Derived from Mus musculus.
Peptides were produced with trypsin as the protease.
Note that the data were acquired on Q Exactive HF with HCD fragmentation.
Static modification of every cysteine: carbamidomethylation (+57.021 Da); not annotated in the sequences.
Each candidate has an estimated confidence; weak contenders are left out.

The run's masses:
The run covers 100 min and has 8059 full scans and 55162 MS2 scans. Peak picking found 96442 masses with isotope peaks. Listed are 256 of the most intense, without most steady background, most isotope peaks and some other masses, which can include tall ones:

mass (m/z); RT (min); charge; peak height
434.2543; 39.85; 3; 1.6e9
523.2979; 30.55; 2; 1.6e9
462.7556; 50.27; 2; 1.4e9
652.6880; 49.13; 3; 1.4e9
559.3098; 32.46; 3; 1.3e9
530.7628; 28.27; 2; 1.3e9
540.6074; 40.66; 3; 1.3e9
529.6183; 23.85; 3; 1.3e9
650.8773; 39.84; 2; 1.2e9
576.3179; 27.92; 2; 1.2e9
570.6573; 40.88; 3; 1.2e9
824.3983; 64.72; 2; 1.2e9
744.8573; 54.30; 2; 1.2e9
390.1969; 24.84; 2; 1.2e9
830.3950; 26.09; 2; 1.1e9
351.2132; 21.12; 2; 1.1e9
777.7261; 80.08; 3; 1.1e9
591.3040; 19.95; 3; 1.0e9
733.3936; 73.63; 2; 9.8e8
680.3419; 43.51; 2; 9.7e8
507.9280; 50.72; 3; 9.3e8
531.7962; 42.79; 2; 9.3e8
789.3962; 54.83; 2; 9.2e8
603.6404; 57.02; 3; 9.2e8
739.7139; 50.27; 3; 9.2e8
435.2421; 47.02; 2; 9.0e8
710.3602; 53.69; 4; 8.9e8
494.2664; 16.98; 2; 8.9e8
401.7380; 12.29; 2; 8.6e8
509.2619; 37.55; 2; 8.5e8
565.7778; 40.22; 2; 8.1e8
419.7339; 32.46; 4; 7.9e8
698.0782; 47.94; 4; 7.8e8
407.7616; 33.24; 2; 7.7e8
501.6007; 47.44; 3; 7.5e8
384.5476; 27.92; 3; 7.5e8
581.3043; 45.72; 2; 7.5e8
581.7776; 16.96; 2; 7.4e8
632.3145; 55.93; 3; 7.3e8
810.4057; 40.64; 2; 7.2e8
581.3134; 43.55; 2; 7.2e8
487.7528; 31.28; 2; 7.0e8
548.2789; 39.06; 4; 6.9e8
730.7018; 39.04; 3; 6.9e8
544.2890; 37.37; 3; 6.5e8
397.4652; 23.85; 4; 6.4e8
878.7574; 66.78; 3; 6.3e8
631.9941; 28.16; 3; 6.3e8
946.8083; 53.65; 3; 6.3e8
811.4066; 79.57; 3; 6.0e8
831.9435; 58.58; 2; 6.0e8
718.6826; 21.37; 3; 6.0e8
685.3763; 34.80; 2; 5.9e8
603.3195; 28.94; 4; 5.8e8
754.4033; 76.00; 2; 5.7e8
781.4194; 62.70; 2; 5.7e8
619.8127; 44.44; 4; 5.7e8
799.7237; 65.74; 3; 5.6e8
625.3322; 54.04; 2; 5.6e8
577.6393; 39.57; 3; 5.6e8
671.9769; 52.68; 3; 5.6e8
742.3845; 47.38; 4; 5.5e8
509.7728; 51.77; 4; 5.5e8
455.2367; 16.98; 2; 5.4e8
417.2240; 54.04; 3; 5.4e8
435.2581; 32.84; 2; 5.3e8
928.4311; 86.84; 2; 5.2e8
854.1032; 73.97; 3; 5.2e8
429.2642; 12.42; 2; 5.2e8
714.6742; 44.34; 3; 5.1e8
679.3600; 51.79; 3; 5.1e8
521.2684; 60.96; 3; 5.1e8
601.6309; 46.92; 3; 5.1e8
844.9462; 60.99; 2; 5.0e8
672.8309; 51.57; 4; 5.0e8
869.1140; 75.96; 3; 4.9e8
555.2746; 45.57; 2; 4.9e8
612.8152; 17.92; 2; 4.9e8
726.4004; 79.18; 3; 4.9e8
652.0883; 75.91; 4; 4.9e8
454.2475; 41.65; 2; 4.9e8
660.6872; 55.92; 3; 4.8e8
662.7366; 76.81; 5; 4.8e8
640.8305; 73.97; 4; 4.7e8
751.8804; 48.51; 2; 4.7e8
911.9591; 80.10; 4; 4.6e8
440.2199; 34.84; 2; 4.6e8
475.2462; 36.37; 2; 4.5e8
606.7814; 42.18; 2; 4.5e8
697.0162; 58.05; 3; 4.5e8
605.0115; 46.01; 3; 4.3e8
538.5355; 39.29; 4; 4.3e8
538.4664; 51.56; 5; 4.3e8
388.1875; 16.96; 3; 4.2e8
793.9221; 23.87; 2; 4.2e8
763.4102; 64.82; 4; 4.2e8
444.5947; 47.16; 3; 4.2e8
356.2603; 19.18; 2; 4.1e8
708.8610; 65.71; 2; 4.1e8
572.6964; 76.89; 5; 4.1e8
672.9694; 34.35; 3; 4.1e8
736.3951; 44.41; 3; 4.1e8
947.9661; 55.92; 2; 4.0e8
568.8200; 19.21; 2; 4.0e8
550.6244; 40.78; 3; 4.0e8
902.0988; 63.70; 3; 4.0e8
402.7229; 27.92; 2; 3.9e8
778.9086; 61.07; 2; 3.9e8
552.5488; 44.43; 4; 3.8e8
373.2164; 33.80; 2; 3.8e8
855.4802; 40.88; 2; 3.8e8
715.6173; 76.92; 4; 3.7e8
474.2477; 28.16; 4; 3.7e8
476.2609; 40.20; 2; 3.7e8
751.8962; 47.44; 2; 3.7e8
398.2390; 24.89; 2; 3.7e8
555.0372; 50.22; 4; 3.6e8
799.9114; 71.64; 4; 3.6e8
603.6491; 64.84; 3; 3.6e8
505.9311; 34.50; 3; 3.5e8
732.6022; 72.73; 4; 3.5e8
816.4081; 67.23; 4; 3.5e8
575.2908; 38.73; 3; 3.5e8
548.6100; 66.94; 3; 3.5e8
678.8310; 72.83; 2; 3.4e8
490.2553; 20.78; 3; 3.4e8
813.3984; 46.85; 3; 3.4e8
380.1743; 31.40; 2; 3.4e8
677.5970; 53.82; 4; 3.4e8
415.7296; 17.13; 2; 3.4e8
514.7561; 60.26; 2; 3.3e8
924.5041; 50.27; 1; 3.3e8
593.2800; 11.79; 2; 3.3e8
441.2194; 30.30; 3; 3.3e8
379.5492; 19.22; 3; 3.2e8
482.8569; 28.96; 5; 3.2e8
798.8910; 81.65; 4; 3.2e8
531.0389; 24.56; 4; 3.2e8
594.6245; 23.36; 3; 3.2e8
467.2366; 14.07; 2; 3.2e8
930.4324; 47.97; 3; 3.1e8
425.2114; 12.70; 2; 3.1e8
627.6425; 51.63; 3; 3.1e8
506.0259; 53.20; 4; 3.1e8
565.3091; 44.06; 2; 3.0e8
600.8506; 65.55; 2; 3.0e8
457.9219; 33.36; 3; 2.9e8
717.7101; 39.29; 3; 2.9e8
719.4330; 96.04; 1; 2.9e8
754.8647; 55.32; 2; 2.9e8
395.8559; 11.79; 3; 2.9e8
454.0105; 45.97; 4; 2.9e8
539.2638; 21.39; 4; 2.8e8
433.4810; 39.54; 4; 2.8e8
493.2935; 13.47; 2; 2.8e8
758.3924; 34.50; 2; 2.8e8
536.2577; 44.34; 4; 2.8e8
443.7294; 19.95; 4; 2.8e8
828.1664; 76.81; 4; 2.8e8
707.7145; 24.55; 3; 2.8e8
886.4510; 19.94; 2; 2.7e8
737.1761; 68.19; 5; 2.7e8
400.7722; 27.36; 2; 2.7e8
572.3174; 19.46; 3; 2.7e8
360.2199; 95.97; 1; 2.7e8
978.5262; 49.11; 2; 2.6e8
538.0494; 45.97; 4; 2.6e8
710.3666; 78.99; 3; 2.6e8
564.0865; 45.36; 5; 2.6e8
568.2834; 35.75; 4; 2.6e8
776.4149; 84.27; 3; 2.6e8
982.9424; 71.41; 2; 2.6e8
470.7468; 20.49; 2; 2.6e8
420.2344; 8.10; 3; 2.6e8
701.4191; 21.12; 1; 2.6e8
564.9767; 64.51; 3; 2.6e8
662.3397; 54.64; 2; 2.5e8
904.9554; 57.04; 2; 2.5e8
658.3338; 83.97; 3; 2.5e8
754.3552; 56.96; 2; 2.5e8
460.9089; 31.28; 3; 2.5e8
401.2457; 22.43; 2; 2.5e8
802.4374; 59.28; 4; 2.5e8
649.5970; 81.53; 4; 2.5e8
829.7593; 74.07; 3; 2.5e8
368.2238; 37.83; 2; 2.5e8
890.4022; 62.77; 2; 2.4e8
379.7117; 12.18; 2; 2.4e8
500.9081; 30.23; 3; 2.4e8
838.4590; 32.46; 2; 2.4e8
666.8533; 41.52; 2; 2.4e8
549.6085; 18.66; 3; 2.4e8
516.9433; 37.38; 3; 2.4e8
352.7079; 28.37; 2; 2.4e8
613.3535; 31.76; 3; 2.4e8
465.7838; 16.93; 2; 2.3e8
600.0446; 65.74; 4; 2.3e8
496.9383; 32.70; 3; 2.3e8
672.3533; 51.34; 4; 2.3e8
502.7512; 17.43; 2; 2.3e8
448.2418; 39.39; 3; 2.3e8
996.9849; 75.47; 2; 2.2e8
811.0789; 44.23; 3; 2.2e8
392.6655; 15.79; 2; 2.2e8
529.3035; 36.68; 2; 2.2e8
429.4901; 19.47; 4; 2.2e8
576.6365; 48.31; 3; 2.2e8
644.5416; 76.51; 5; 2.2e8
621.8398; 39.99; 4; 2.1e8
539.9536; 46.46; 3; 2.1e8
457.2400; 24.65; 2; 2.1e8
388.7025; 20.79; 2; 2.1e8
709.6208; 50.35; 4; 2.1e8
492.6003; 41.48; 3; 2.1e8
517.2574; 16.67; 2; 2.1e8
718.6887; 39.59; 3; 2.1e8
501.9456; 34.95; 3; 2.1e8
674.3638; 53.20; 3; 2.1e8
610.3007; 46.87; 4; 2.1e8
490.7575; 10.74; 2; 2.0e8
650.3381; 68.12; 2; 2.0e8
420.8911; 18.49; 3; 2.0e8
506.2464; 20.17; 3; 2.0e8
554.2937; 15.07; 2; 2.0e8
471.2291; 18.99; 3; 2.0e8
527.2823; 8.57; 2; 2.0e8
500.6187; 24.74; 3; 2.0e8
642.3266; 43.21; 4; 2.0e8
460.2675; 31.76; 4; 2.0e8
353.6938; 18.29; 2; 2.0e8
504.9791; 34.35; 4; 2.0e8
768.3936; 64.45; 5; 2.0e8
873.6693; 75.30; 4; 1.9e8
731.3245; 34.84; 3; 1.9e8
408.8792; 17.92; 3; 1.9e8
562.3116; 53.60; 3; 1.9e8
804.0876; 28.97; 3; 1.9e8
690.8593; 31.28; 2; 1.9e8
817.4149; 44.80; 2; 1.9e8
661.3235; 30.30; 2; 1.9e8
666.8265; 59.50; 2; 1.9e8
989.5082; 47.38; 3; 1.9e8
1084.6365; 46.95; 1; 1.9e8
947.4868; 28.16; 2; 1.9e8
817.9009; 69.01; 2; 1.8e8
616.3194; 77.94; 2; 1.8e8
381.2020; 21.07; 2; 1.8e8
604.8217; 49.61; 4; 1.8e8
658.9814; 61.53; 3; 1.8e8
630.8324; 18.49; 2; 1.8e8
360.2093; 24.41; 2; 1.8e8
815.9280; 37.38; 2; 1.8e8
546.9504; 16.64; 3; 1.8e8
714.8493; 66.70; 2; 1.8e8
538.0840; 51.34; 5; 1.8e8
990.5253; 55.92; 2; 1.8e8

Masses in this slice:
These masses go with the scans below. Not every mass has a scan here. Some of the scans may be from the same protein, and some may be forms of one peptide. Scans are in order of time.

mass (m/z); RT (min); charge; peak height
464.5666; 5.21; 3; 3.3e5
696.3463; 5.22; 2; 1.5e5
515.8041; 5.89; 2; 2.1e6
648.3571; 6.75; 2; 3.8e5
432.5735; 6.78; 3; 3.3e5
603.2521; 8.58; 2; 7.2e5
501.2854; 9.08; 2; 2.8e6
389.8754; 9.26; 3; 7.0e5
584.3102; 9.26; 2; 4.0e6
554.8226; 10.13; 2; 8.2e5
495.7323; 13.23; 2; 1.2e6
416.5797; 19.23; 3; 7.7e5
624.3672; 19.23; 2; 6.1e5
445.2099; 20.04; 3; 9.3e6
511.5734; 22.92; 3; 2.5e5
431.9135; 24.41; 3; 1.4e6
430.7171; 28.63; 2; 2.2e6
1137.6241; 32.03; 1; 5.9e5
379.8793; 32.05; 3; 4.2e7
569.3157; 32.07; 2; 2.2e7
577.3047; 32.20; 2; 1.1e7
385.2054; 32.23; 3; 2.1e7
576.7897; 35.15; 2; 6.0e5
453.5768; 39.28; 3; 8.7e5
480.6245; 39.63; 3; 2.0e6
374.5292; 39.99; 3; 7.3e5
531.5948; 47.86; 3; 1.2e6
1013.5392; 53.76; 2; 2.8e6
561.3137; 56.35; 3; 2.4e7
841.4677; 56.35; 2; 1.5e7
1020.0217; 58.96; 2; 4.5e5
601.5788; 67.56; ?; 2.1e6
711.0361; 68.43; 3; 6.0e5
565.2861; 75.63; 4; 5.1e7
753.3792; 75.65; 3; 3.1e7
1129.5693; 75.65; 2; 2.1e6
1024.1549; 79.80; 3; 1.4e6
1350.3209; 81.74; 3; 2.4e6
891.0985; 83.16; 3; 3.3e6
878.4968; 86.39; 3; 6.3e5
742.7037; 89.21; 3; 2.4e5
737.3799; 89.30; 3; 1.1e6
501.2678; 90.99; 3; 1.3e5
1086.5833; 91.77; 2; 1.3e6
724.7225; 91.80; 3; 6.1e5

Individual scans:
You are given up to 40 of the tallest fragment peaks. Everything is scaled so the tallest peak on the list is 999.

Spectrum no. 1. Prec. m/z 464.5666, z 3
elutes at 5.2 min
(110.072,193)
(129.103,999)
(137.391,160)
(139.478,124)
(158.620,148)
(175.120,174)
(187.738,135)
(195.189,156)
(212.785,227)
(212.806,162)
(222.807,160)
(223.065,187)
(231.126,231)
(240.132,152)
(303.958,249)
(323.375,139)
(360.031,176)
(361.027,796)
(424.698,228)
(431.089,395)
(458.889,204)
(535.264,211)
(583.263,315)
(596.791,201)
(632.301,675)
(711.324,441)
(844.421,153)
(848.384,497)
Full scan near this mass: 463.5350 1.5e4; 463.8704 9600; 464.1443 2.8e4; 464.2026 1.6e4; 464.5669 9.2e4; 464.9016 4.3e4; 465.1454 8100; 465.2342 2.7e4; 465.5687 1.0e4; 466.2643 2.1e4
Fragment annotation:
110.072 imm(H)
175.120 y1
424.698 y6++
458.889 parent-NH3+++
583.263 y4
596.791 y9++
632.301 y10++
711.324 y5
848.384 y6
First choice: KASEKHQNMYR
How sure: high, 99%
From: Carnitine O-palmitoyltransferase 1, muscle isoform (Cpt1b, Q924X2)

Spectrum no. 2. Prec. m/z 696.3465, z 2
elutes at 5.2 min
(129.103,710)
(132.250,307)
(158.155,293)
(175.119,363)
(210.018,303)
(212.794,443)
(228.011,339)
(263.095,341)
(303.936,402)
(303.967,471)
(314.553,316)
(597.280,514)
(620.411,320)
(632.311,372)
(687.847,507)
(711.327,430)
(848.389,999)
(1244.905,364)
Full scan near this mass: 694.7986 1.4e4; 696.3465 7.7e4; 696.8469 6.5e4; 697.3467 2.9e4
Same neutral mass as scan 1, in a different charge state and at about the same time. Shared peaks include that scan's y1, y5, y6 and y10++.
Fragment annotation:
175.119 y1
632.311 y10++
711.327 y5
848.389 y6
First choice: KASEKHQNMYR
How sure: fairly high, 90%
From: Carnitine O-palmitoyltransferase 1, muscle isoform (Cpt1b, Q924X2)

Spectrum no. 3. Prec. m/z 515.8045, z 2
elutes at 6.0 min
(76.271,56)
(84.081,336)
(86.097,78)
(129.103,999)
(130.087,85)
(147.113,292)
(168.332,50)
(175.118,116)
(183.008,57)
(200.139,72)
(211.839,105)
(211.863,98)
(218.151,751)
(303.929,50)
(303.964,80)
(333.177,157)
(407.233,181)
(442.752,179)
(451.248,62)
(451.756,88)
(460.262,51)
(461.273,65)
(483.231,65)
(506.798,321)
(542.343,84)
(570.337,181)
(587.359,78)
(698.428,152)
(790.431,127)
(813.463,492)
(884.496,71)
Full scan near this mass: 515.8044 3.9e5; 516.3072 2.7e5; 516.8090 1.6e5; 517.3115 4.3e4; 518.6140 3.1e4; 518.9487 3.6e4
Fragment annotation:
84.081 imm(K-NH3)
86.097 imm(L/I)
129.103 y1-H2O
130.087 y1-NH3
147.113 y1
200.139 y2-H2O
218.151 y2
333.177 y3
407.233 b8++
442.752 b9++
461.273 y4
506.798 parent-H2O++
542.343 a6
570.337 b6
698.428 b7
813.463 b8
884.496 b9
First choice: RGATAIKDAK
How sure: fairly high, 90%
From: Phosphoglycerate mutase 2 (Pgam2, O70250)

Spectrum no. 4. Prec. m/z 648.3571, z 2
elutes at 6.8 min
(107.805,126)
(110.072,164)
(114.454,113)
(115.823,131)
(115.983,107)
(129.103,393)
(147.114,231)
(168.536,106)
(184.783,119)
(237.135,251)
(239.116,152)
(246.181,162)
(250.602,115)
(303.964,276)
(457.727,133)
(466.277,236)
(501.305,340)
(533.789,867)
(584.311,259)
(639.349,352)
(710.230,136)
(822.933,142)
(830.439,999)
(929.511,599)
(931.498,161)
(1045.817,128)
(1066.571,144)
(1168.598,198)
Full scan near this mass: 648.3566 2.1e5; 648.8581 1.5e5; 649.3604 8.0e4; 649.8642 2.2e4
Fragment annotation:
110.072 imm(H)
129.103 y1-H2O
147.114 y1
237.135 int. HV
239.116 int. TH
246.181 y2
466.277 b4
501.305 y5
533.789 y10++
584.311 y11++
639.349 parent-H2O++
830.439 y8
929.511 y9
1066.571 y10
First choice: KTHVTNNPGTVK
How sure: high, 99%
From: PDZ and LIM domain 5 (Pdlim5, Q9CRA2)

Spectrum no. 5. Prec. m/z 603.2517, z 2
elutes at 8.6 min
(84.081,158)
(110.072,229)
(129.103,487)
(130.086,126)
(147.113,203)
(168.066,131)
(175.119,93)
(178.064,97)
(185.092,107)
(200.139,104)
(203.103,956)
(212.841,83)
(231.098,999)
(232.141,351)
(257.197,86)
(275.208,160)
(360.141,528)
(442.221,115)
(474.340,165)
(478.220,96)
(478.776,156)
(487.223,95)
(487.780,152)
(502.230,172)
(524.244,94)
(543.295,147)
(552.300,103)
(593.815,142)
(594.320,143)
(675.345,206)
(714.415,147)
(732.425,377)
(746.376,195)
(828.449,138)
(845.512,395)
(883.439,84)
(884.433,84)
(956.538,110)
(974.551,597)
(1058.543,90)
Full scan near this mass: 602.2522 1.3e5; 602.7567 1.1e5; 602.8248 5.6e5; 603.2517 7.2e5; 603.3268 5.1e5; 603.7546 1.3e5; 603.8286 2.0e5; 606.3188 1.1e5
Fragment annotation:
110.072 imm(H)
175.119 y1
232.141 y2
442.221 y9++
675.345 y7
746.376 y8
883.439 y9
First choice: CCHASAVADGR at M+2
How sure: medium, 75%
From: Kelch-like protein 31 (Klhl31, Q8BWA5), if the peptide is right

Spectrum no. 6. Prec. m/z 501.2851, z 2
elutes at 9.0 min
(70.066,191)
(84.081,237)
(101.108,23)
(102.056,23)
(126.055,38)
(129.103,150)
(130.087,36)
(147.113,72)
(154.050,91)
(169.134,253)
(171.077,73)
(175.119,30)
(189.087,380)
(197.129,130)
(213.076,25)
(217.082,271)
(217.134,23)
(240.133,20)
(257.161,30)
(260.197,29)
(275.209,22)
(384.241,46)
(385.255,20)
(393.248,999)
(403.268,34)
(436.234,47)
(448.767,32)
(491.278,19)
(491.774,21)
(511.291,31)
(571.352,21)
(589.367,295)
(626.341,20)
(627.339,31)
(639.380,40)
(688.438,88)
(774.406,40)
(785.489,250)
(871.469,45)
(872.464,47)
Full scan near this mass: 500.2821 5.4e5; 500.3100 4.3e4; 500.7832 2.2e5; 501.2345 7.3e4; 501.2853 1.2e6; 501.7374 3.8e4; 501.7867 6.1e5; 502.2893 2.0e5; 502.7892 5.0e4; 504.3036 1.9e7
Fragment annotation:
70.066 imm(P)
84.081 imm(K-NH3)
101.108 imm(K)
102.056 imm(E)
129.103 y1-H2O
130.087 y1-NH3
147.113 y1
169.134 int. PV-CO
189.087 a2
197.129 int. PV
217.082 b2
257.161 int. QK
275.209 y2
384.241 y7-H2O++
385.255 y3-H2O
393.248 y7++
403.268 y3
448.767 y8-H2O++
511.291 int. PVSVQ
571.352 y5-H2O
589.367 y5
639.380 int. PVSVQK
688.438 y6
785.489 y7
First choice: SEPVSVQKK
How sure: high, 99%
From: PDZ and LIM domain 5 (Pdlim5, Q9CRA2)

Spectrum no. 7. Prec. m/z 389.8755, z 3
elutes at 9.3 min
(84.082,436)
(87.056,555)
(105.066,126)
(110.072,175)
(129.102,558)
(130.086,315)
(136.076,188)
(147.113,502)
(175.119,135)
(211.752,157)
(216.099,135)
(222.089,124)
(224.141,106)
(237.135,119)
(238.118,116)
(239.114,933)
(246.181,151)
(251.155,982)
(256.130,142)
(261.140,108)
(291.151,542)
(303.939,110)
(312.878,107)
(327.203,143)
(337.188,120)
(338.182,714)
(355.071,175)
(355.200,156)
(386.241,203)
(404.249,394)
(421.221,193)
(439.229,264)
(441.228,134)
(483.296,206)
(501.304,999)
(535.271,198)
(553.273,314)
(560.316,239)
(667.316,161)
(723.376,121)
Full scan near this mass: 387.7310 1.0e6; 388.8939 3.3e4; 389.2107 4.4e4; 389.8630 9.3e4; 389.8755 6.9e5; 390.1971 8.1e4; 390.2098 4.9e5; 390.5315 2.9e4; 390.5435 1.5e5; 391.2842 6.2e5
Compared with scan 4, this peptide measures about 128.09 Da lighter. Recurring here: scan 4's y1, y2 and y5. Moved by the same mass: that scan's b4 to 338.182 (b3 here).
Fragment annotation:
84.082 imm(K-NH3)
87.056 imm(N)
110.072 imm(H)
129.102 y1-H2O
130.086 y1-NH3
147.113 y1
216.099 int. TN
237.135 int. HV
238.118 int. PGT-H2O
239.114 b2
246.181 y2
251.155 y5++
256.130 int. PGT
338.182 b3
355.200 int. PGTV
386.241 y4-H2O
404.249 y4
421.221 b4-H2O
439.229 b4
483.296 y5-H2O
501.304 y5
553.273 b5
667.316 b6
First choice: THVTNNPGTVK
How sure: high, 99%
From: PDZ and LIM domain 5 (Pdlim5, Q9CRA2)

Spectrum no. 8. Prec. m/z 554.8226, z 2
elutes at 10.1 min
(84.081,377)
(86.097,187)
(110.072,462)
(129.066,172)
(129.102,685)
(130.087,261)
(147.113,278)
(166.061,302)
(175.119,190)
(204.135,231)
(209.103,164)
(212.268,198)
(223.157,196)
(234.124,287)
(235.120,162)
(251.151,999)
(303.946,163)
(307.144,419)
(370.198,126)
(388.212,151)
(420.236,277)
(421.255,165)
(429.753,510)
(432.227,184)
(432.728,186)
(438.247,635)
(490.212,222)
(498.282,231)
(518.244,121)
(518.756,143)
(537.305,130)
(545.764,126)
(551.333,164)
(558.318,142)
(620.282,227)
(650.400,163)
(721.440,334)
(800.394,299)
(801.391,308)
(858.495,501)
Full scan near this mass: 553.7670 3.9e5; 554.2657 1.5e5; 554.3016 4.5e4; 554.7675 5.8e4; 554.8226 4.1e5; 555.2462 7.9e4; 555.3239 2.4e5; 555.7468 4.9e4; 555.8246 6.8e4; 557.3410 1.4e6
Fragment annotation:
84.081 imm(K-NH3)
129.102 y1-H2O
130.087 y1-NH3
147.113 y1
370.198 b3-H2O
551.333 y4
558.318 b5
650.400 y5
721.440 y6
First choice: QMKAVFRTK
How sure: fairly high, 90%
From: Mitochondrial amidoxime-reducing component 1 (Mtarc1, Q9CW42)

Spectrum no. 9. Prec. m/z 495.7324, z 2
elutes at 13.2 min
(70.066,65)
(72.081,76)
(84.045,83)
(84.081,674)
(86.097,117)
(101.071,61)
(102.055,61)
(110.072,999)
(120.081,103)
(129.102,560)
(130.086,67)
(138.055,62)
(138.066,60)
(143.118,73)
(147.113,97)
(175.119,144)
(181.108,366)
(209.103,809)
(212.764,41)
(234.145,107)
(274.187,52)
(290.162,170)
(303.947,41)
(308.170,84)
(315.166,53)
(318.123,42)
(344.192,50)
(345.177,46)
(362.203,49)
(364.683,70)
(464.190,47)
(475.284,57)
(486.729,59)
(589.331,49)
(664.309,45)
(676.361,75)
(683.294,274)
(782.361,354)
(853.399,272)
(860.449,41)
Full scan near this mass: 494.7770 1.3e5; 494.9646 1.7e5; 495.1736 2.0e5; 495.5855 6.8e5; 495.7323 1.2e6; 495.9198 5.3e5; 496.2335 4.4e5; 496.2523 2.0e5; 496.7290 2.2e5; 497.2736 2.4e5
Fragment annotation:
72.081 imm(V)
110.072 imm(H)
120.081 imm(F)
175.119 y1
181.108 a2
209.103 b2
290.162 b3-H2O
308.170 b3
318.123 y2-NH3
486.729 parent-H2O++
683.294 y5
782.361 y6
853.399 y7
First choice: HAVSNFCR
How sure: high, 99%
From: Kelch-like protein 31 (Klhl31, Q8BWA5)
Probably co-isolated: KKEFEM[+15.9949]SNLQSK [z=3] - y1 147.113, y2 234.145, y3 362.203, y4 475.284, y5 589.331, y6 676.361

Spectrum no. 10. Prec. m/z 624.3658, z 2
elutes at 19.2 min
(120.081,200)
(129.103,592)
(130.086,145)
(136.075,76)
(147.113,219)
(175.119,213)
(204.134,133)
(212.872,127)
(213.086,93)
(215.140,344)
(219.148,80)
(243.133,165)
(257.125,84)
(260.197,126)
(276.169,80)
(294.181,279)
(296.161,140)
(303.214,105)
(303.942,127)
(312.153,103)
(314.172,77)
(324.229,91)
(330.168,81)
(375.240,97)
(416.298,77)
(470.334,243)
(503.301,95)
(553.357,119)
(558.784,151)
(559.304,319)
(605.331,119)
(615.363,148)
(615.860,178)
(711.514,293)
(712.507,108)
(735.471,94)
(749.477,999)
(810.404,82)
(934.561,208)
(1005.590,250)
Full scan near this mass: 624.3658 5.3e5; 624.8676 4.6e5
Fragment annotation:
175.119 y1
215.140 a2
243.133 b2
257.125 int. AGQ
296.161 b3-H2O
303.214 y2
314.172 b3
375.240 y6++
416.298 y3
503.301 y9++
553.357 y4
615.363 parent-H2O++
615.860 parent-H2O++ M+1
749.477 y6
934.561 y8
1005.590 y9
First choice: ELAGQPVHLKR
How sure: high, 99%
From: Calpain-1 catalytic subunit (Capn1, O35350)

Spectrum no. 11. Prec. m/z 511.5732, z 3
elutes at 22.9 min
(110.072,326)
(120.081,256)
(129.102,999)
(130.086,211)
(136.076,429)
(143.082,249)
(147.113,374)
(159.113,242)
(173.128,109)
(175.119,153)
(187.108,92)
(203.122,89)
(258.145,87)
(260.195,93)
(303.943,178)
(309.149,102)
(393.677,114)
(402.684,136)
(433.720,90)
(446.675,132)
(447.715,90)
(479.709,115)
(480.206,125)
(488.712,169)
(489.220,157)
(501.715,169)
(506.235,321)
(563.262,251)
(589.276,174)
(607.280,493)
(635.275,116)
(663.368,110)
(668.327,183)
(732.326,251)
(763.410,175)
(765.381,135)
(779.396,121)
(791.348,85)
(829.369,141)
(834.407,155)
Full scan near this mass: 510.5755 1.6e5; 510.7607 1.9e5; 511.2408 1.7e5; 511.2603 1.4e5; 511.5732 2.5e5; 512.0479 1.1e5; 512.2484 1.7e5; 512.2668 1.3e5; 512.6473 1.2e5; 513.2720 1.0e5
Fragment annotation:
120.081 imm(F)
129.102 y1-H2O
130.086 y1-NH3
147.113 y1
258.145 y2-H2O
506.235 b4
563.262 b10-NH3++
589.276 b5-H2O
607.280 b5
635.275 y5
668.327 y6-CH4SO
732.326 y6
765.381 y7-CH4SO
829.369 y7
First choice: RSFDTPPPPM[+15.9949]DEK
How sure: high, 99%
From: Phosphoglycerate mutase 2 (Pgam2, O70250)

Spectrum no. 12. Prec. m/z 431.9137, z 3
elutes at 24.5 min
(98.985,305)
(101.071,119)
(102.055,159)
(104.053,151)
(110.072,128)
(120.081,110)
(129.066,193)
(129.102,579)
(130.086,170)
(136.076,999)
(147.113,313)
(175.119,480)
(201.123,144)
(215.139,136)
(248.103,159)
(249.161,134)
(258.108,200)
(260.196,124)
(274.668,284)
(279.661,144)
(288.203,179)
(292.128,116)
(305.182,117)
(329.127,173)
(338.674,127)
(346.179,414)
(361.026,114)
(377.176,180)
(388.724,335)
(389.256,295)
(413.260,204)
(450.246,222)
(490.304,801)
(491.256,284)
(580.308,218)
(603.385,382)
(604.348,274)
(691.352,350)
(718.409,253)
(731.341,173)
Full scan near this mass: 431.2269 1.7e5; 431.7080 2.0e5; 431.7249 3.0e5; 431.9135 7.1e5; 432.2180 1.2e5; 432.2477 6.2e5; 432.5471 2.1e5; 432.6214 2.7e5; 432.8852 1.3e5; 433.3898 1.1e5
Fragment annotation:
101.071 imm(Q)
136.076 imm(Y)
175.119 y1
215.139 int. IT
279.661 b4-H2O++
288.203 y2
346.179 b5++
413.260 b3
490.304 y4
603.385 y5
691.352 b5
718.409 y6
First choice: RQKYDITTLR
How sure: high, 99%
From: Troponin T, fast skeletal muscle (Tnnt3, Q9QZ47)

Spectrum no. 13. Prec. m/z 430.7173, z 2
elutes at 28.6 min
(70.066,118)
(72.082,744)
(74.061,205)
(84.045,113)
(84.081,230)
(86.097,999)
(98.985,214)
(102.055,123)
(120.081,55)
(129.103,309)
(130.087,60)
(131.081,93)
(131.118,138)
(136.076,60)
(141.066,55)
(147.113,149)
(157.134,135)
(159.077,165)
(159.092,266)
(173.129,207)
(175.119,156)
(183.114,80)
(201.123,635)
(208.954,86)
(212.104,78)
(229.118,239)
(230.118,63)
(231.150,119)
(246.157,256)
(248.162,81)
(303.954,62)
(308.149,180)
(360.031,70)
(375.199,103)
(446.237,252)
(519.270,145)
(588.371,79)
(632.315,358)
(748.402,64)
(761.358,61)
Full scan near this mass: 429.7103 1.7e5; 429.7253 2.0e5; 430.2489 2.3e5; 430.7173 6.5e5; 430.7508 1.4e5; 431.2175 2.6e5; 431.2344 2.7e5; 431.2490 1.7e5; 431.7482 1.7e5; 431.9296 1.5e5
Fragment annotation:
72.082 imm(V)
84.045 imm(E-H2O)
102.055 imm(E)
159.092 imm(W)
175.119 y1
201.123 a2
229.118 b2
246.157 y2
308.149 y5-NH3++
375.199 y3
446.237 y4
632.315 y5
761.358 y6
First choice: VEWAEAR
How sure: high, 99%
From: Carnitine O-palmitoyltransferase 1, muscle isoform (Cpt1b, Q924X2)

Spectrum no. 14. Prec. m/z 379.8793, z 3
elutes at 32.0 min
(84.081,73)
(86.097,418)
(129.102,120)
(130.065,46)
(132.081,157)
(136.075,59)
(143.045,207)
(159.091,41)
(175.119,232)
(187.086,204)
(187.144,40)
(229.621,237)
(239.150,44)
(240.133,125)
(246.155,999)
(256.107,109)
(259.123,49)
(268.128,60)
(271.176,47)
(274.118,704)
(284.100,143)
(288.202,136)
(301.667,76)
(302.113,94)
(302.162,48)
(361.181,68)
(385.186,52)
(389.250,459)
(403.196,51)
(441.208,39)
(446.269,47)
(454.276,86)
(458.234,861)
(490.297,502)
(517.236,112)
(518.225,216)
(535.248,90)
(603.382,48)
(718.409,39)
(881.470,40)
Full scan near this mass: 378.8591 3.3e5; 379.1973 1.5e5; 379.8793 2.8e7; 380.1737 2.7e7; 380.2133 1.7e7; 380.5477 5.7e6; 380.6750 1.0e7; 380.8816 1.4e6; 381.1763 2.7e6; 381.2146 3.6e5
Against scan 12, the neutral mass is about 156.10 Da lighter. The peaks in common include scan 12's y1, y2, y4, y5 and y6. Shifted by that mass, divided by the ion's charge: scan 12's b5 to 535.248 (b4 here), b5++ to 268.128 (b4++ here).
Fragment annotation:
84.081 imm(K-NH3)
86.097 imm(L/I)
136.075 imm(Y)
175.119 y1
239.150 b2-H2O
240.133 b2-NH3
259.123 b4-H2O++
268.128 b4++
271.176 y2-NH3
288.202 y2
389.250 y3
403.196 b3-NH3
490.297 y4
517.236 b4-H2O
518.225 b4-NH3
535.248 b4
603.382 y5
718.409 y6
881.470 y7
First choice: QKYDITTLR
How sure: high, 99%
From: Troponin T, fast skeletal muscle (Tnnt3, Q9QZ47)

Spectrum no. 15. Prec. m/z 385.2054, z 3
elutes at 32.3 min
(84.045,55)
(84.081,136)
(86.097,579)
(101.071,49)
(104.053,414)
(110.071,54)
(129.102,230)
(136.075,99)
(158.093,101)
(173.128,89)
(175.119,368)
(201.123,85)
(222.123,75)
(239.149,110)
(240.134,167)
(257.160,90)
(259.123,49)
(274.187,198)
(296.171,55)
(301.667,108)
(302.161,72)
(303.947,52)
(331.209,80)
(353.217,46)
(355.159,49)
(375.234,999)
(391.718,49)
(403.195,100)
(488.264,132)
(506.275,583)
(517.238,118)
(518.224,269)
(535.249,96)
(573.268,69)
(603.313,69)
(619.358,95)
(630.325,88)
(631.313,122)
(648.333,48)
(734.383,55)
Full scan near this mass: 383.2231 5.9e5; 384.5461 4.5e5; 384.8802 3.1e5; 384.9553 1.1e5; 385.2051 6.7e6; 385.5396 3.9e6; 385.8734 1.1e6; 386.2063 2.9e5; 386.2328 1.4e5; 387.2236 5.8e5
Fragment annotation:
84.045 imm(Q-NH3)
84.081 imm(K-NH3)
86.097 imm(L/I)
101.071 a1
104.053 imm(M)
136.075 imm(Y)
158.093 y1-NH3
173.128 int. TV-CO
175.119 y1
201.123 int. TV
239.149 b2-H2O
240.134 b2-NH3
257.160 b2
259.123 b4-H2O++
274.187 y2
301.667 y5-NH3++
375.234 y3
403.195 b3-NH3
488.264 y4-H2O
506.275 y4
517.238 b4-H2O
518.224 b4-NH3
535.249 b4
619.358 y5
630.325 b5-H2O
631.313 b5-NH3
648.333 b5
734.383 y6
First choice: QKYDIMTVR
How sure: high, 99%
From: a variant or close relative of Troponin T, fast skeletal muscle (Tnnt3, Q9QZ47)

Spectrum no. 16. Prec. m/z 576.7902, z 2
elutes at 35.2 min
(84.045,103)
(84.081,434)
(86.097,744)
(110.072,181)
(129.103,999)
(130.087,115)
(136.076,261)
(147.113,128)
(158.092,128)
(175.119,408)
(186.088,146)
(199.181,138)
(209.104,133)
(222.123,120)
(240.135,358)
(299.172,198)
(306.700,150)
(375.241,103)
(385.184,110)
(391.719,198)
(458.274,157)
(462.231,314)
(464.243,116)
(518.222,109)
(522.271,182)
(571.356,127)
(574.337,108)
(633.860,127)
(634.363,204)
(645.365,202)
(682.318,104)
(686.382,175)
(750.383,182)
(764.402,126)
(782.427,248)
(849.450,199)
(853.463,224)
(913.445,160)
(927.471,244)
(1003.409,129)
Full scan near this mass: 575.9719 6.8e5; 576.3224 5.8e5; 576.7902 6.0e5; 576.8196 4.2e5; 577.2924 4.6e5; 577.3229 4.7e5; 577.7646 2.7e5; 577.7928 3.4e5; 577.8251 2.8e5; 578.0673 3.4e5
Fragment annotation:
84.045 a1
84.081 imm(K-NH3)
86.097 imm(L/I)
136.076 imm(Y)
158.092 y1-NH3
175.119 y1
222.123 b2-H2O
240.135 b2
385.184 b3-H2O
458.274 y4-CH4SO
518.222 b4
522.271 y4
571.356 y5-CH4SO
686.382 y6-CH4SO
750.383 y6
849.450 y7-CH4SO
913.445 y7
First choice: [-17.0265]-QKYDIM[+15.9949]TVR
How sure: high, 99%
From: a variant or close relative of Troponin T, fast skeletal muscle (Tnnt3, Q9QZ47)
Probably co-isolated: NALAHALQSAR [z=2] - b2 186.088, b3 299.172, y6 645.365, y7 782.427, y8 853.463

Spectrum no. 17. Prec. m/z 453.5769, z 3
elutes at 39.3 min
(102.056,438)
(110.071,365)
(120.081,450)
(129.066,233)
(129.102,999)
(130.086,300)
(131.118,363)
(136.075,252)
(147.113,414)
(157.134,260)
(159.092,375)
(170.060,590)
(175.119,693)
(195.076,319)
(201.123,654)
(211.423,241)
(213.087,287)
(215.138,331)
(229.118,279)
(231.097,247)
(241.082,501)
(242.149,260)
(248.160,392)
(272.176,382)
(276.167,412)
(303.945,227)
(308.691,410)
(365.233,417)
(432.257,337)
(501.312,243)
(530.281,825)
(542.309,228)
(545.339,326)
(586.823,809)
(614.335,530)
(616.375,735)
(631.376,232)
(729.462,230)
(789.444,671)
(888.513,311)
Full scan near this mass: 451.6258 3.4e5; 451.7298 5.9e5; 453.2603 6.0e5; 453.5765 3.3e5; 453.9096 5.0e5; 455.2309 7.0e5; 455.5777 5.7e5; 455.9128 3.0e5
Fragment annotation:
102.056 a1
175.119 y1
231.097 a2
241.082 b2-H2O
308.691 y5++
365.233 y6++
432.257 y3
542.309 y9-NH3++
545.339 y4
616.375 y5
729.462 y6
First choice: EEEELIALKER
How sure: high, 99%
From: Troponin T, fast skeletal muscle (Tnnt3, Q9QZ47)

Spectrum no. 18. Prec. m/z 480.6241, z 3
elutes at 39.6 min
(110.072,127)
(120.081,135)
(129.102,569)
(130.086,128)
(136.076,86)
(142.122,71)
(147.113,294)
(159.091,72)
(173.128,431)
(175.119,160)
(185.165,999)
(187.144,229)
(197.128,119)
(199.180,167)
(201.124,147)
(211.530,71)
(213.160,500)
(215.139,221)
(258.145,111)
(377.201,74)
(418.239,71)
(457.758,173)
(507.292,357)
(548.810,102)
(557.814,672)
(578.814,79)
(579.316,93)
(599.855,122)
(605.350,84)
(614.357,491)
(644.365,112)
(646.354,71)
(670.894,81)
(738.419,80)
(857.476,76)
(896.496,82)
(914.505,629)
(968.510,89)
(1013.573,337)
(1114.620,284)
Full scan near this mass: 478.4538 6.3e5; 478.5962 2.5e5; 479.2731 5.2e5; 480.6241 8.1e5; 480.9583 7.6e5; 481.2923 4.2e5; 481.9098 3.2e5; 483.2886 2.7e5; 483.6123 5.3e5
Fragment annotation:
129.102 y1-H2O
130.086 y1-NH3
147.113 y1
173.128 int. TV-CO
185.165 a2
187.144 int. IT-CO
197.128 int. IT-H2O
201.124 int. TV
213.160 b2
215.139 int. IT
258.145 y2-H2O
377.201 y3
457.758 y9++
507.292 y10++
548.810 y11-H2O++
557.814 y11++
605.350 y12-H2O++
614.357 y12++
644.365 y6
670.894 y13++
857.476 y8
896.496 y9-H2O
914.505 y9
1013.573 y10
1114.620 y11
First choice: VLITVGGRPGLTEK
How sure: high, 99%
From: Kelch-like protein 31 (Klhl31, Q8BWA5)

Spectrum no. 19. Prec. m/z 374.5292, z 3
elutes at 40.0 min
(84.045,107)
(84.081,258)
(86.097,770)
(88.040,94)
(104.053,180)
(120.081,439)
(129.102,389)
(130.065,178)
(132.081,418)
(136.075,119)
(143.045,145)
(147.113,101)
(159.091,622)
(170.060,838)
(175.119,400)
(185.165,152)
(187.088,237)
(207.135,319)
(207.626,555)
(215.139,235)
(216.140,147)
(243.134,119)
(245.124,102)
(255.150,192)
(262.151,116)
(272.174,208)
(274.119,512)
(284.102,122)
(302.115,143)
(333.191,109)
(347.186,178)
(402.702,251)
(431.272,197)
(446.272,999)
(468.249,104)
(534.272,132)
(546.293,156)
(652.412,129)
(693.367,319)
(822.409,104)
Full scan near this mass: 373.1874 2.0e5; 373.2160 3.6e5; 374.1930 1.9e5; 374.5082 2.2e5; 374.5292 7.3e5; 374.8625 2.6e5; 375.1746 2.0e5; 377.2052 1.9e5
Fragment annotation:
84.045 imm(E-H2O)
84.081 imm(K-NH3)
86.097 imm(L/I)
88.040 imm(D)
120.081 imm(F)
159.091 imm(W)
175.119 y1
207.626 y3-NH3++
215.139 int. LE-CO
216.140 y3++
243.134 int. LE
272.174 a2
347.186 y5++
402.702 y6-H2O++
431.272 y3
468.249 y7++
546.293 y4
693.367 y5
822.409 y6
First choice: WLEFDQKR
How sure: high, 99%
From: Kelch-like protein 31 (Klhl31, Q8BWA5)

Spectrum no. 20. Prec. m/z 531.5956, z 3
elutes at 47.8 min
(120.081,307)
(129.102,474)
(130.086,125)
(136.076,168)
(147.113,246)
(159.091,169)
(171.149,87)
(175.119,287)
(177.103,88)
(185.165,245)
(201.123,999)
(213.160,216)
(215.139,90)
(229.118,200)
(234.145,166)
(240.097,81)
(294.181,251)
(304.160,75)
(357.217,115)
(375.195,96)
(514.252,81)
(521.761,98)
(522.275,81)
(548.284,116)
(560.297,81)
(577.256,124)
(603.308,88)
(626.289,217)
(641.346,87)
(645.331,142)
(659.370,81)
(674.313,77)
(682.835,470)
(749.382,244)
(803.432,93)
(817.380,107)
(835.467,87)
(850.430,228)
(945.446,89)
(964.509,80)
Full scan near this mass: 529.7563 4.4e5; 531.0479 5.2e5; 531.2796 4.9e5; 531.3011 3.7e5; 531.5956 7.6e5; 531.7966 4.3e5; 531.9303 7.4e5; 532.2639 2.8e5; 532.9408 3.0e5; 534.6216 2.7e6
Fragment annotation:
129.102 y1-H2O
130.086 y1-NH3
136.076 imm(Y)
147.113 y1
159.091 imm(W)
201.123 a2
229.118 b2
234.145 y2
548.284 int. LYRD
626.289 y10++
674.313 y11-NH3++
682.835 y11++
817.380 y7
First choice: DILYRDPENGWSK
How sure: fairly high, 90%
From: Kelch-like protein 31 (Klhl31, Q8BWA5)

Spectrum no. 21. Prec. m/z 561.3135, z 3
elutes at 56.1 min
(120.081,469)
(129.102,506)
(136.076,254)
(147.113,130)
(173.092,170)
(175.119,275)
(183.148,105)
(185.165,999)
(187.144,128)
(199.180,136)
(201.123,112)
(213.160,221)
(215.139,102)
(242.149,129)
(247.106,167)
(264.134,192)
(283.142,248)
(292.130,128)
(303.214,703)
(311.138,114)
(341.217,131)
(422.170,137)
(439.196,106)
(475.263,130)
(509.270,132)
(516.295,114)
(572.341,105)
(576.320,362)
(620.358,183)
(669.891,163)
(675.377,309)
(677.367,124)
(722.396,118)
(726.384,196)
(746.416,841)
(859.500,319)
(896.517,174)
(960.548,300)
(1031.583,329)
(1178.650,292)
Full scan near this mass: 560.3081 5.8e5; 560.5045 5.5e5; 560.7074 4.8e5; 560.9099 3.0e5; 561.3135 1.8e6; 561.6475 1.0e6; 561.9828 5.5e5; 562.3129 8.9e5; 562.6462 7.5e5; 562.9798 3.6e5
Fragment annotation:
120.081 imm(F)
129.102 y1-H2O
136.076 imm(Y)
147.113 y1
173.092 int. AT
185.165 a2
187.144 int. TI-CO
201.123 y2-NH3
213.160 b2
215.139 int. TI
292.130 int. QY
341.217 b3
516.295 y11++
675.377 y7
722.396 b6
726.384 y14-H2O++
746.416 y8
859.500 y9
960.548 y10
1031.583 y11
1178.650 y12
First choice: VIQYFATIAATGDLAK
How sure: fairly high, 90%
From: Myosin-3 (Myh3, P13541)

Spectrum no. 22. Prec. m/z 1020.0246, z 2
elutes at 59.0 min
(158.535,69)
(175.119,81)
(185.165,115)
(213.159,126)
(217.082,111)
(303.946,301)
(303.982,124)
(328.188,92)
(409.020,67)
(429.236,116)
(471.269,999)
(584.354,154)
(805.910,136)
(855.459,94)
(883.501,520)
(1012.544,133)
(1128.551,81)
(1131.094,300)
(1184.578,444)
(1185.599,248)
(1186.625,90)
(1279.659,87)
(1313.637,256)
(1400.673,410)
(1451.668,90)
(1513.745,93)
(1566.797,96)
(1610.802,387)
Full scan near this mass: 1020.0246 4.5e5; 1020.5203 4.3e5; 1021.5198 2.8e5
Fragment annotation:
175.119 y1
185.165 a2
213.159 b2
217.082 int. DT
328.188 b3
429.236 b4
471.269 y4
584.354 y5
805.910 y15++
855.459 b8
883.501 y8
1012.544 y9
1184.578 y11
1313.637 y12
1400.673 y13
1513.745 y14
1610.802 y15
First choice: VLDTPLSEGDEPTTLPAQR
How sure: fairly high, 90%
From: Spectrin beta chain (Sptb, Q3UGX2)

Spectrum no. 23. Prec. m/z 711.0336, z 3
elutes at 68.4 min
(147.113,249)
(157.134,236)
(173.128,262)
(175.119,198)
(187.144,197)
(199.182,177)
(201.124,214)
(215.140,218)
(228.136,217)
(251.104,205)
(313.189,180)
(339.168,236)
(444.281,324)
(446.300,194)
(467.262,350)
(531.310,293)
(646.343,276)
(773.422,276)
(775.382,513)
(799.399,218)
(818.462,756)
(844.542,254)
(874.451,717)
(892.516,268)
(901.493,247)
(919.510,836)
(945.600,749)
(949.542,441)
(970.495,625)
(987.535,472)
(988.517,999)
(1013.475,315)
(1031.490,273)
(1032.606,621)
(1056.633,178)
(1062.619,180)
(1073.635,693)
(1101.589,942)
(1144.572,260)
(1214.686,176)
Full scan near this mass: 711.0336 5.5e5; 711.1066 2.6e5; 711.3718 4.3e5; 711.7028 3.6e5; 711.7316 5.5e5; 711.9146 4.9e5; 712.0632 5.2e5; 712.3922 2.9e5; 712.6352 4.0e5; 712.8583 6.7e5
Fragment annotation:
147.113 y1
444.281 y4
531.310 y5
646.343 y6
775.382 y7
799.399 b7
874.451 y8
987.535 y9
1013.475 b9-H2O
1031.490 b9
1144.572 b10
First choice: NKAEINEMTIIVEDSPLSK
How sure: high, 99%
From: Kelch-like protein 31 (Klhl31, Q8BWA5)
Probably co-isolated: STTLRVDQSILTGESVSVIK [z=3] - y4 446.300, y8 818.462, y9 919.510, b10 1101.589

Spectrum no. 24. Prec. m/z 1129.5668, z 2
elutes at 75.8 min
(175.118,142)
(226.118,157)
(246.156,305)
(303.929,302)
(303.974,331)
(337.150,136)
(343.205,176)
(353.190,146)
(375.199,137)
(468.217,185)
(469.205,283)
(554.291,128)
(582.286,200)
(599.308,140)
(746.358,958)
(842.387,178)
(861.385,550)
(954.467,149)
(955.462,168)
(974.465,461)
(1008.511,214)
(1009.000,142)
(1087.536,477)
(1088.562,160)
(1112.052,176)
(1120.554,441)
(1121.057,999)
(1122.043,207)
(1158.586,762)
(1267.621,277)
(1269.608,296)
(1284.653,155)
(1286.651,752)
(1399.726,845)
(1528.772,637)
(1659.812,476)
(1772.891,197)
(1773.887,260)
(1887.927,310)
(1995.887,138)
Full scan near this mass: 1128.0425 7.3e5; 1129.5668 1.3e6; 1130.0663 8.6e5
Fragment annotation:
175.118 y1
246.156 y2
343.205 a3
353.190 b3-H2O
375.199 y3
468.217 b4-H2O
469.205 b4-NH3
582.286 b5-NH3
599.308 b5
746.358 y6
861.385 y7
954.467 b8-H2O
955.462 b8-NH3
974.465 y8
1008.511 y17++
1087.536 y9
1120.554 parent-H2O++
1121.057 parent-NH3++
1158.586 y10
1267.621 b11-NH3
1269.608 y11-NH3
1284.653 b11
1286.651 y11
1399.726 y12
1528.772 y13
1659.812 y14
1772.891 y15
1773.887 y15 M+1
1887.927 y16
First choice: QNKDLMELQALIDSHFEAR
How sure: high, 99%
From: Troponin T, fast skeletal muscle (Tnnt3, Q9QZ47)

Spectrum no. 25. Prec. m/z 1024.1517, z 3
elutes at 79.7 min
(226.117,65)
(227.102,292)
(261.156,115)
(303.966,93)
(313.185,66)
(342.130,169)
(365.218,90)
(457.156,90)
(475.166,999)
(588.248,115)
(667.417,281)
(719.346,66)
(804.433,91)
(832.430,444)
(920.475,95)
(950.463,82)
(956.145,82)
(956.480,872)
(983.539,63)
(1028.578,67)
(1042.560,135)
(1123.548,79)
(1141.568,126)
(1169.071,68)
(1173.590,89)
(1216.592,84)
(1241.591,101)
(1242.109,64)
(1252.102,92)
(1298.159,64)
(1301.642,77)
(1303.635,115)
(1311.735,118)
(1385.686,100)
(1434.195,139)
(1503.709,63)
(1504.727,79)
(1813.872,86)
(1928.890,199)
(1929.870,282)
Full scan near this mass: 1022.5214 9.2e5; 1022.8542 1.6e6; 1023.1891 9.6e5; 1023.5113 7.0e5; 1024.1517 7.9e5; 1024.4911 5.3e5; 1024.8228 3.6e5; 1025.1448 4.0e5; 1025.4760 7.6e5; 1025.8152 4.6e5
Fragment annotation:
227.102 int. PE
313.185 int. PSK
342.130 int. PED
457.156 y4-H2O
475.166 y4
588.248 y5
719.346 b6
804.433 a7
832.430 b7
1042.560 b9
1123.548 y10-H2O
1141.568 y10
1169.071 b20-NH3++
1173.590 b10
1241.591 b21++
1298.159 b22++
1503.709 b13
1813.872 b15
1928.890 b16
First choice: YREVNGLPIMESNYFDPSKIQLPEDD at M+1
How sure: medium, 65%
Competing matches: YREVNGLPIMESN[+0.9840]YFDPSKIQLPEDD (very low, 20%)
From: NADH dehydrogenase [ubiquinone] 1 beta subcomplex subunit 11, mitochondrial (Ndufb11, O09111)

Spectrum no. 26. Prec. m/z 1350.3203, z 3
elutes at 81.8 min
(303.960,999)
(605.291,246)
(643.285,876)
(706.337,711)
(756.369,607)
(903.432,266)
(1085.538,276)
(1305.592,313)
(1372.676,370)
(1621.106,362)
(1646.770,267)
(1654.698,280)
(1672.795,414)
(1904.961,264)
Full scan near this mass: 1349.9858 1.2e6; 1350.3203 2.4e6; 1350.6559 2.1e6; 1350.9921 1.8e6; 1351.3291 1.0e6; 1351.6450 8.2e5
Fragment annotation: no ion series assigned
First choice: no confident match

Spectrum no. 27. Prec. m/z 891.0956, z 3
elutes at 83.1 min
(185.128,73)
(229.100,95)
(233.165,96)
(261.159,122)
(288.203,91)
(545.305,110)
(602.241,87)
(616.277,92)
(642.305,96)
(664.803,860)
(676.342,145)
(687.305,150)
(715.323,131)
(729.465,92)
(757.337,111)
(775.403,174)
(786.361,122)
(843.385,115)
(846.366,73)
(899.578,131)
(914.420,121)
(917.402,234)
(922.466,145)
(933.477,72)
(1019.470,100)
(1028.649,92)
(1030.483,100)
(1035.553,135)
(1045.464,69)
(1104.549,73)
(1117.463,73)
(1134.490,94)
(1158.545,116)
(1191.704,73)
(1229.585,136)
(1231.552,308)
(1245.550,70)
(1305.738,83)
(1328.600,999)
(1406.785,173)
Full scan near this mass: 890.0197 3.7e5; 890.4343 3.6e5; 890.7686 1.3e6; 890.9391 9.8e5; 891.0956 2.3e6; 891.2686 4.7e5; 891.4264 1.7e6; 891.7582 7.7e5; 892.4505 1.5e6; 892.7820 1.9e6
Fragment annotation:
185.128 b2
229.100 int. MP
602.241 int. PCLCA
616.277 y11++
642.305 y6
664.803 y12++
715.323 int. PCLCAI
757.337 y7
846.366 b7
917.402 b8
1019.470 y9
1030.483 b9
1117.463 y10-NH3
1134.490 y10
1158.545 b11
1229.585 b12
1231.552 y11
1328.600 y12
First choice: IAMPCLCAIAGALPPDYVDASYSSK at M+1
How sure: fairly high, 90%
From: Ryanodine receptor 1 (Ryr1, E9PZQ0)

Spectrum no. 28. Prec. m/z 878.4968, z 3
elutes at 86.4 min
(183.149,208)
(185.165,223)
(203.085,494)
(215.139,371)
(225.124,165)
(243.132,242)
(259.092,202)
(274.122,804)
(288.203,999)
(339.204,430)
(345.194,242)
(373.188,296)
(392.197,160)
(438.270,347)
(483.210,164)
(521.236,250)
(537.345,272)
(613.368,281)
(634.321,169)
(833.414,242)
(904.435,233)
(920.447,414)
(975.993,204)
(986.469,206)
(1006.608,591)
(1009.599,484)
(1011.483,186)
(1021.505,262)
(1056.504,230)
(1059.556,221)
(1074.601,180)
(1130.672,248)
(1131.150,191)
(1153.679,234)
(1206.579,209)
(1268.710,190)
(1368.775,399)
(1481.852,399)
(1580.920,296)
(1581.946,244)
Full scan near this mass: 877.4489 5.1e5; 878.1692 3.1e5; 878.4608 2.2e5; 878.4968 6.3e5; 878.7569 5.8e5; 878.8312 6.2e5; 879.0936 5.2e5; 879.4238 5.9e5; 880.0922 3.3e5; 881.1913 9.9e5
Fragment annotation:
203.085 b2
215.139 int. IT
225.124 int. LE-H2O
243.132 int. LE
274.122 b3
288.203 y2
339.204 int. PLQ
345.194 a4
373.188 b4
438.270 int. PLQV
537.345 int. PLQVV
613.368 y5
1006.608 y9
1009.599 y18++
1130.672 y20++
1153.679 y10
1368.775 y12
1481.852 y13
1580.920 y14
First choice: AMAVLEPLQVVITNFPAPKPLDIR at M+1
How sure: very low, 35%
Competing matches: AMAVLEPLQ[+0.9840]VVITNFPAPKPLDIR (very low, 25%)
From: Glutamine--tRNA ligase (Qars1, Q8BML9), if the peptide is right

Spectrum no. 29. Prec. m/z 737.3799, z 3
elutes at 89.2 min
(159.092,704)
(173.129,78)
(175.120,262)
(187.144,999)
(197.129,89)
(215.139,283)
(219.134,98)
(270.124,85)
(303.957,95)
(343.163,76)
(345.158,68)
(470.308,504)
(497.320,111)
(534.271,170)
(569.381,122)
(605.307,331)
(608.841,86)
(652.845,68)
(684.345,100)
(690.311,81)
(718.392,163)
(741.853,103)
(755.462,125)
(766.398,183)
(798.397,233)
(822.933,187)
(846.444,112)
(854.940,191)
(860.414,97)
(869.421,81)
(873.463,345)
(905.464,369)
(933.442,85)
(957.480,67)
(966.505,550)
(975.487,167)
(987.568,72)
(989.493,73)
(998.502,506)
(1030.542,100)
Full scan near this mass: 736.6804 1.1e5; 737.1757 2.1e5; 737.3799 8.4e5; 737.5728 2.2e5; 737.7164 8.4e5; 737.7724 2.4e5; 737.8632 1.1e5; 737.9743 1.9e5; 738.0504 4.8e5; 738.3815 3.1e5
Fragment annotation:
159.092 imm(W)
175.120 y1
187.144 a2
197.129 b2-H2O
215.139 b2
470.308 y4
569.381 y5
684.345 y11++
741.853 y12++
755.462 y6
766.398 y13-CH4SO++
798.397 y13++
854.940 y14++
873.463 y15-CH4SO++
905.464 y15++
966.505 y16-CH4SO++
989.493 y16-H2O++
998.502 y16++
1030.542 y8
First choice: TLWTILDVTDQM[+15.9949]WVPVVR with a sodium ion in place of a proton (+21.982 Da) (unlocalised)
How sure: fairly high, 90%
From: Phosphoglycerate mutase 2 (Pgam2, O70250)

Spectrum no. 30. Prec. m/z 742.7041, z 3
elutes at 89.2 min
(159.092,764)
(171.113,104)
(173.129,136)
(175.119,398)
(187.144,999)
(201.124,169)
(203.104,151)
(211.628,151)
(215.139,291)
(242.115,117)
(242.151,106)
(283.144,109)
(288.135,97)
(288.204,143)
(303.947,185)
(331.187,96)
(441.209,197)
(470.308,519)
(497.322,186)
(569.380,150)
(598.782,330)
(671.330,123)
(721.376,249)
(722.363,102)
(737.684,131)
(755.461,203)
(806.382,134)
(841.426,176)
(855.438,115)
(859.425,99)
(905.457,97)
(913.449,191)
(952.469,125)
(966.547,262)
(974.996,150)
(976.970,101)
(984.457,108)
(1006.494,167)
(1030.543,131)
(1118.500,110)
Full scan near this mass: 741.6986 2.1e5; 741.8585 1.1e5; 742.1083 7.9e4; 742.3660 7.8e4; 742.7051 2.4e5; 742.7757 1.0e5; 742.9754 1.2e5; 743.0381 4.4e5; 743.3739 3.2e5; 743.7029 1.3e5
Fragment annotation:
159.092 imm(W)
173.129 int. VT-CO
175.119 y1
187.144 a2
201.124 int. VT
215.139 b2
288.135 int. WT
470.308 y4
569.380 y5
671.330 y16+++
721.376 parent-CH4SO+++
755.461 y6
806.382 y13++
913.449 y15++
1006.494 y16++
1030.543 y8
First choice: TLWTILDVTDQM[+15.9949]WVPVVR plus a calcium ion in place of two protons (+37.947 Da), site not determined
How sure: low, 40%
From: Phosphoglycerate mutase 2 (Pgam2, O70250), if the peptide is right

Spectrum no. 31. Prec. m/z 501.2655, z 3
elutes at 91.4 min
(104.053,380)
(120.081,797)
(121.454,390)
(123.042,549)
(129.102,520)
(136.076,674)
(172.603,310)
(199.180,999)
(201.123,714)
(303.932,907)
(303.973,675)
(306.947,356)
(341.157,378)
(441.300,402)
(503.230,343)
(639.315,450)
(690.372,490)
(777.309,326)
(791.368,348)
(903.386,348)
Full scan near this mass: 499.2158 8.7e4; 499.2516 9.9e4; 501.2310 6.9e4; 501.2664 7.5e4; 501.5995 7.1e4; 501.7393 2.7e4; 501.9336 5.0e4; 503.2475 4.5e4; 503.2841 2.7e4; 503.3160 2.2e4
Fragment annotation:
120.081 imm(F)
129.102 b2++
136.076 imm(Y)
172.603 y3-H2O++
690.372 y6
First choice: KKDFEYSQLQSK at M+1
How sure: low, 50%
From: Myosin-3 (Myh3, P13541), if the peptide is right

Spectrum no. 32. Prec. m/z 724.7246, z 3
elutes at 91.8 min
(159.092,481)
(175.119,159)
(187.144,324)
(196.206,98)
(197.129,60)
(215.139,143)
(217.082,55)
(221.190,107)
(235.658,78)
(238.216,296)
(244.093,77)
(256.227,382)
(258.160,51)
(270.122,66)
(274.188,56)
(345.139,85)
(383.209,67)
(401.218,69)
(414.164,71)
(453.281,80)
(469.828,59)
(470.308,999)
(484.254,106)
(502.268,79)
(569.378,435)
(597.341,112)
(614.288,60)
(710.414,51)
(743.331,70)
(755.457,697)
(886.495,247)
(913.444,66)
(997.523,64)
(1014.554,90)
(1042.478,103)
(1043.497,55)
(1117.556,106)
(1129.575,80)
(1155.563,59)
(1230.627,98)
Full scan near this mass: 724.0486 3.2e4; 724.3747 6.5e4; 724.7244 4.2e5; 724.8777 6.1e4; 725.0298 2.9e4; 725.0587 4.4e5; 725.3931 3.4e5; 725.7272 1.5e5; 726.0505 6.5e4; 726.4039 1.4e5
Relative to scan 29, this peptide measures about 37.97 Da lighter. Recurring here: scan 29's b2, y1, y4, y5 and y6.
Fragment annotation:
159.092 imm(W)
175.119 y1
187.144 a2
197.129 b2-H2O
215.139 b2
217.082 int. TD
235.658 y4++
244.093 int. DQ
274.188 y2
345.139 int. TDQ
383.209 b3-H2O
401.218 b3
453.281 y4-NH3
470.308 y4
484.254 b4-H2O
502.268 b4
569.378 y5
597.341 b5-H2O
755.457 y6
886.495 y7
997.523 y8-NH3
1014.554 y8
1129.575 y9
1230.627 y10
First choice: TLWTILDVTDQMWVPVVR
How sure: high, 99%
From: Phosphoglycerate mutase 2 (Pgam2, O70250)

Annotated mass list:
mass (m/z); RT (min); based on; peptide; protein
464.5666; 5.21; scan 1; KASEKHQNMYR; Cpt1b
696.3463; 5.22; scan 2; KASEKHQNMYR; Cpt1b
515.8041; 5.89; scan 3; RGATAIKDAK; Pgam2
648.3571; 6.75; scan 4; KTHVTNNPGTVK; Pdlim5
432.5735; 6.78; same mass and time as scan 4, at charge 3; KTHVTNNPGTVK; Pdlim5
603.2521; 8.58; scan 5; CCHASAVADGR at M+2 (uncertain); Klhl31, if the peptide is right
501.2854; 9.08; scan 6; SEPVSVQKK; Pdlim5
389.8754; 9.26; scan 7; THVTNNPGTVK; Pdlim5
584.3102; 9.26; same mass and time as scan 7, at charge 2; THVTNNPGTVK; Pdlim5
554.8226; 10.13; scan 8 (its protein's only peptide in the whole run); QMKAVFRTK; Mtarc1 (rests on one peptide)
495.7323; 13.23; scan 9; HAVSNFCR; Klhl31
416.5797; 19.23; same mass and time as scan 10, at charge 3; ELAGQPVHLKR; Capn1
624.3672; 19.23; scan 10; ELAGQPVHLKR; Capn1
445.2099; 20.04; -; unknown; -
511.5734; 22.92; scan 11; RSFDTPPPPM[+15.9949]DEK; Pgam2
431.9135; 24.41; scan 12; RQKYDITTLR; Tnnt3
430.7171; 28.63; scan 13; VEWAEAR; Cpt1b
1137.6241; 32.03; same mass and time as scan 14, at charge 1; QKYDITTLR; Tnnt3
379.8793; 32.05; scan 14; QKYDITTLR; Tnnt3
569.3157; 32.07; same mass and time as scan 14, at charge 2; QKYDITTLR; Tnnt3
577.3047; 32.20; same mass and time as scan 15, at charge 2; QKYDIMTVR; a variant or close relative of Tnnt3
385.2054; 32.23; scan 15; QKYDIMTVR; a variant or close relative of Tnnt3
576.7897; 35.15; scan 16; [-17.0265]-QKYDIM[+15.9949]TVR; a variant or close relative of Tnnt3
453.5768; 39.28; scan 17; EEEELIALKER; Tnnt3
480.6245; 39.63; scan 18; VLITVGGRPGLTEK; Klhl31
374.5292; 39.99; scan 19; WLEFDQKR; Klhl31
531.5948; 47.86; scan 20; DILYRDPENGWSK; Klhl31
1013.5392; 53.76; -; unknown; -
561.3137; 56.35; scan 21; VIQYFATIAATGDLAK; Myh3
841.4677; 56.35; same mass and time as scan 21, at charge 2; VIQYFATIAATGDLAK; Myh3
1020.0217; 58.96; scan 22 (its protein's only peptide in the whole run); VLDTPLSEGDEPTTLPAQR; Sptb (rests on one peptide)
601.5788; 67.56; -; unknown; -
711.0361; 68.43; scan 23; NKAEINEMTIIVEDSPLSK; Klhl31
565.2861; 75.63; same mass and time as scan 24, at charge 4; QNKDLMELQALIDSHFEAR; Tnnt3
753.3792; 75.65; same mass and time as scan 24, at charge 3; QNKDLMELQALIDSHFEAR; Tnnt3
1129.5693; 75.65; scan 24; QNKDLMELQALIDSHFEAR; Tnnt3
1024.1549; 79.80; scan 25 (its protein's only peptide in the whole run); YREVNGLPIMESNYFDPSKIQLPEDD at M+1 (modification uncertain); Ndufb11 (rests on one peptide)
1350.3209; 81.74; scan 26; unknown; -
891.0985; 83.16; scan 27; IAMPCLCAIAGALPPDYVDASYSSK at M+1; Ryr1
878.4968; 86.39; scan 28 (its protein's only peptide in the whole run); AMAVLEPLQVVITNFPAPKPLDIR at M+1 (only a guess); Qars1, if the peptide is right (rests on one peptide)
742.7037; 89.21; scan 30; TLWTILDVTDQM[+15.9949]WVPVVR with a calcium ion in place of two protons (+37.947 Da); the site is not settled (only a guess); Pgam2, if the peptide is right
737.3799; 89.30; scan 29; TLWTILDVTDQM[+15.9949]WVPVVR + a sodium ion in place of a proton (+21.982 Da) (site open); Pgam2
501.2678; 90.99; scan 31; KKDFEYSQLQSK at M+1 (only a guess); Myh3, if the peptide is right
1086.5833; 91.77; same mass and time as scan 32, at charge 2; TLWTILDVTDQMWVPVVR; Pgam2
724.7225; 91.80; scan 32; TLWTILDVTDQMWVPVVR; Pgam2

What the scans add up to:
- Scans 1, 2 and 13: 2 peptides of Carnitine O-palmitoyltransferase 1, muscle isoform (Cpt1b, Q924X2). These scans cover residues 390-396 and 635-645 of its 772 residues.
- Scans 3, 11, 29 and 32: 3 peptides of Phosphoglycerate mutase 2 (Pgam2, O70250). These scans cover residues 40-49, 66-83 and 117-129 of its 253 residues. Scan 30 may belong here too.
- Scans 4, 6 and 7: 3 peptides of PDZ and LIM domain 5 (Pdlim5, Q9CRA2). These scans cover residues 90-109 of its 214 residues.
- Scans 9, 18, 19, 20 and 23: 5 peptides of Kelch-like protein 31 (Klhl31, Q8BWA5). These scans cover residues 11-29, 240-247, 317-330, 335-347 and 384-391 of its 634 residues. Scan 5 may belong here too.
- Scans 12, 14, 15, 16, 17 and 24: 5 peptides of Troponin T, fast skeletal muscle (Tnnt3, Q9QZ47) or of its close relatives.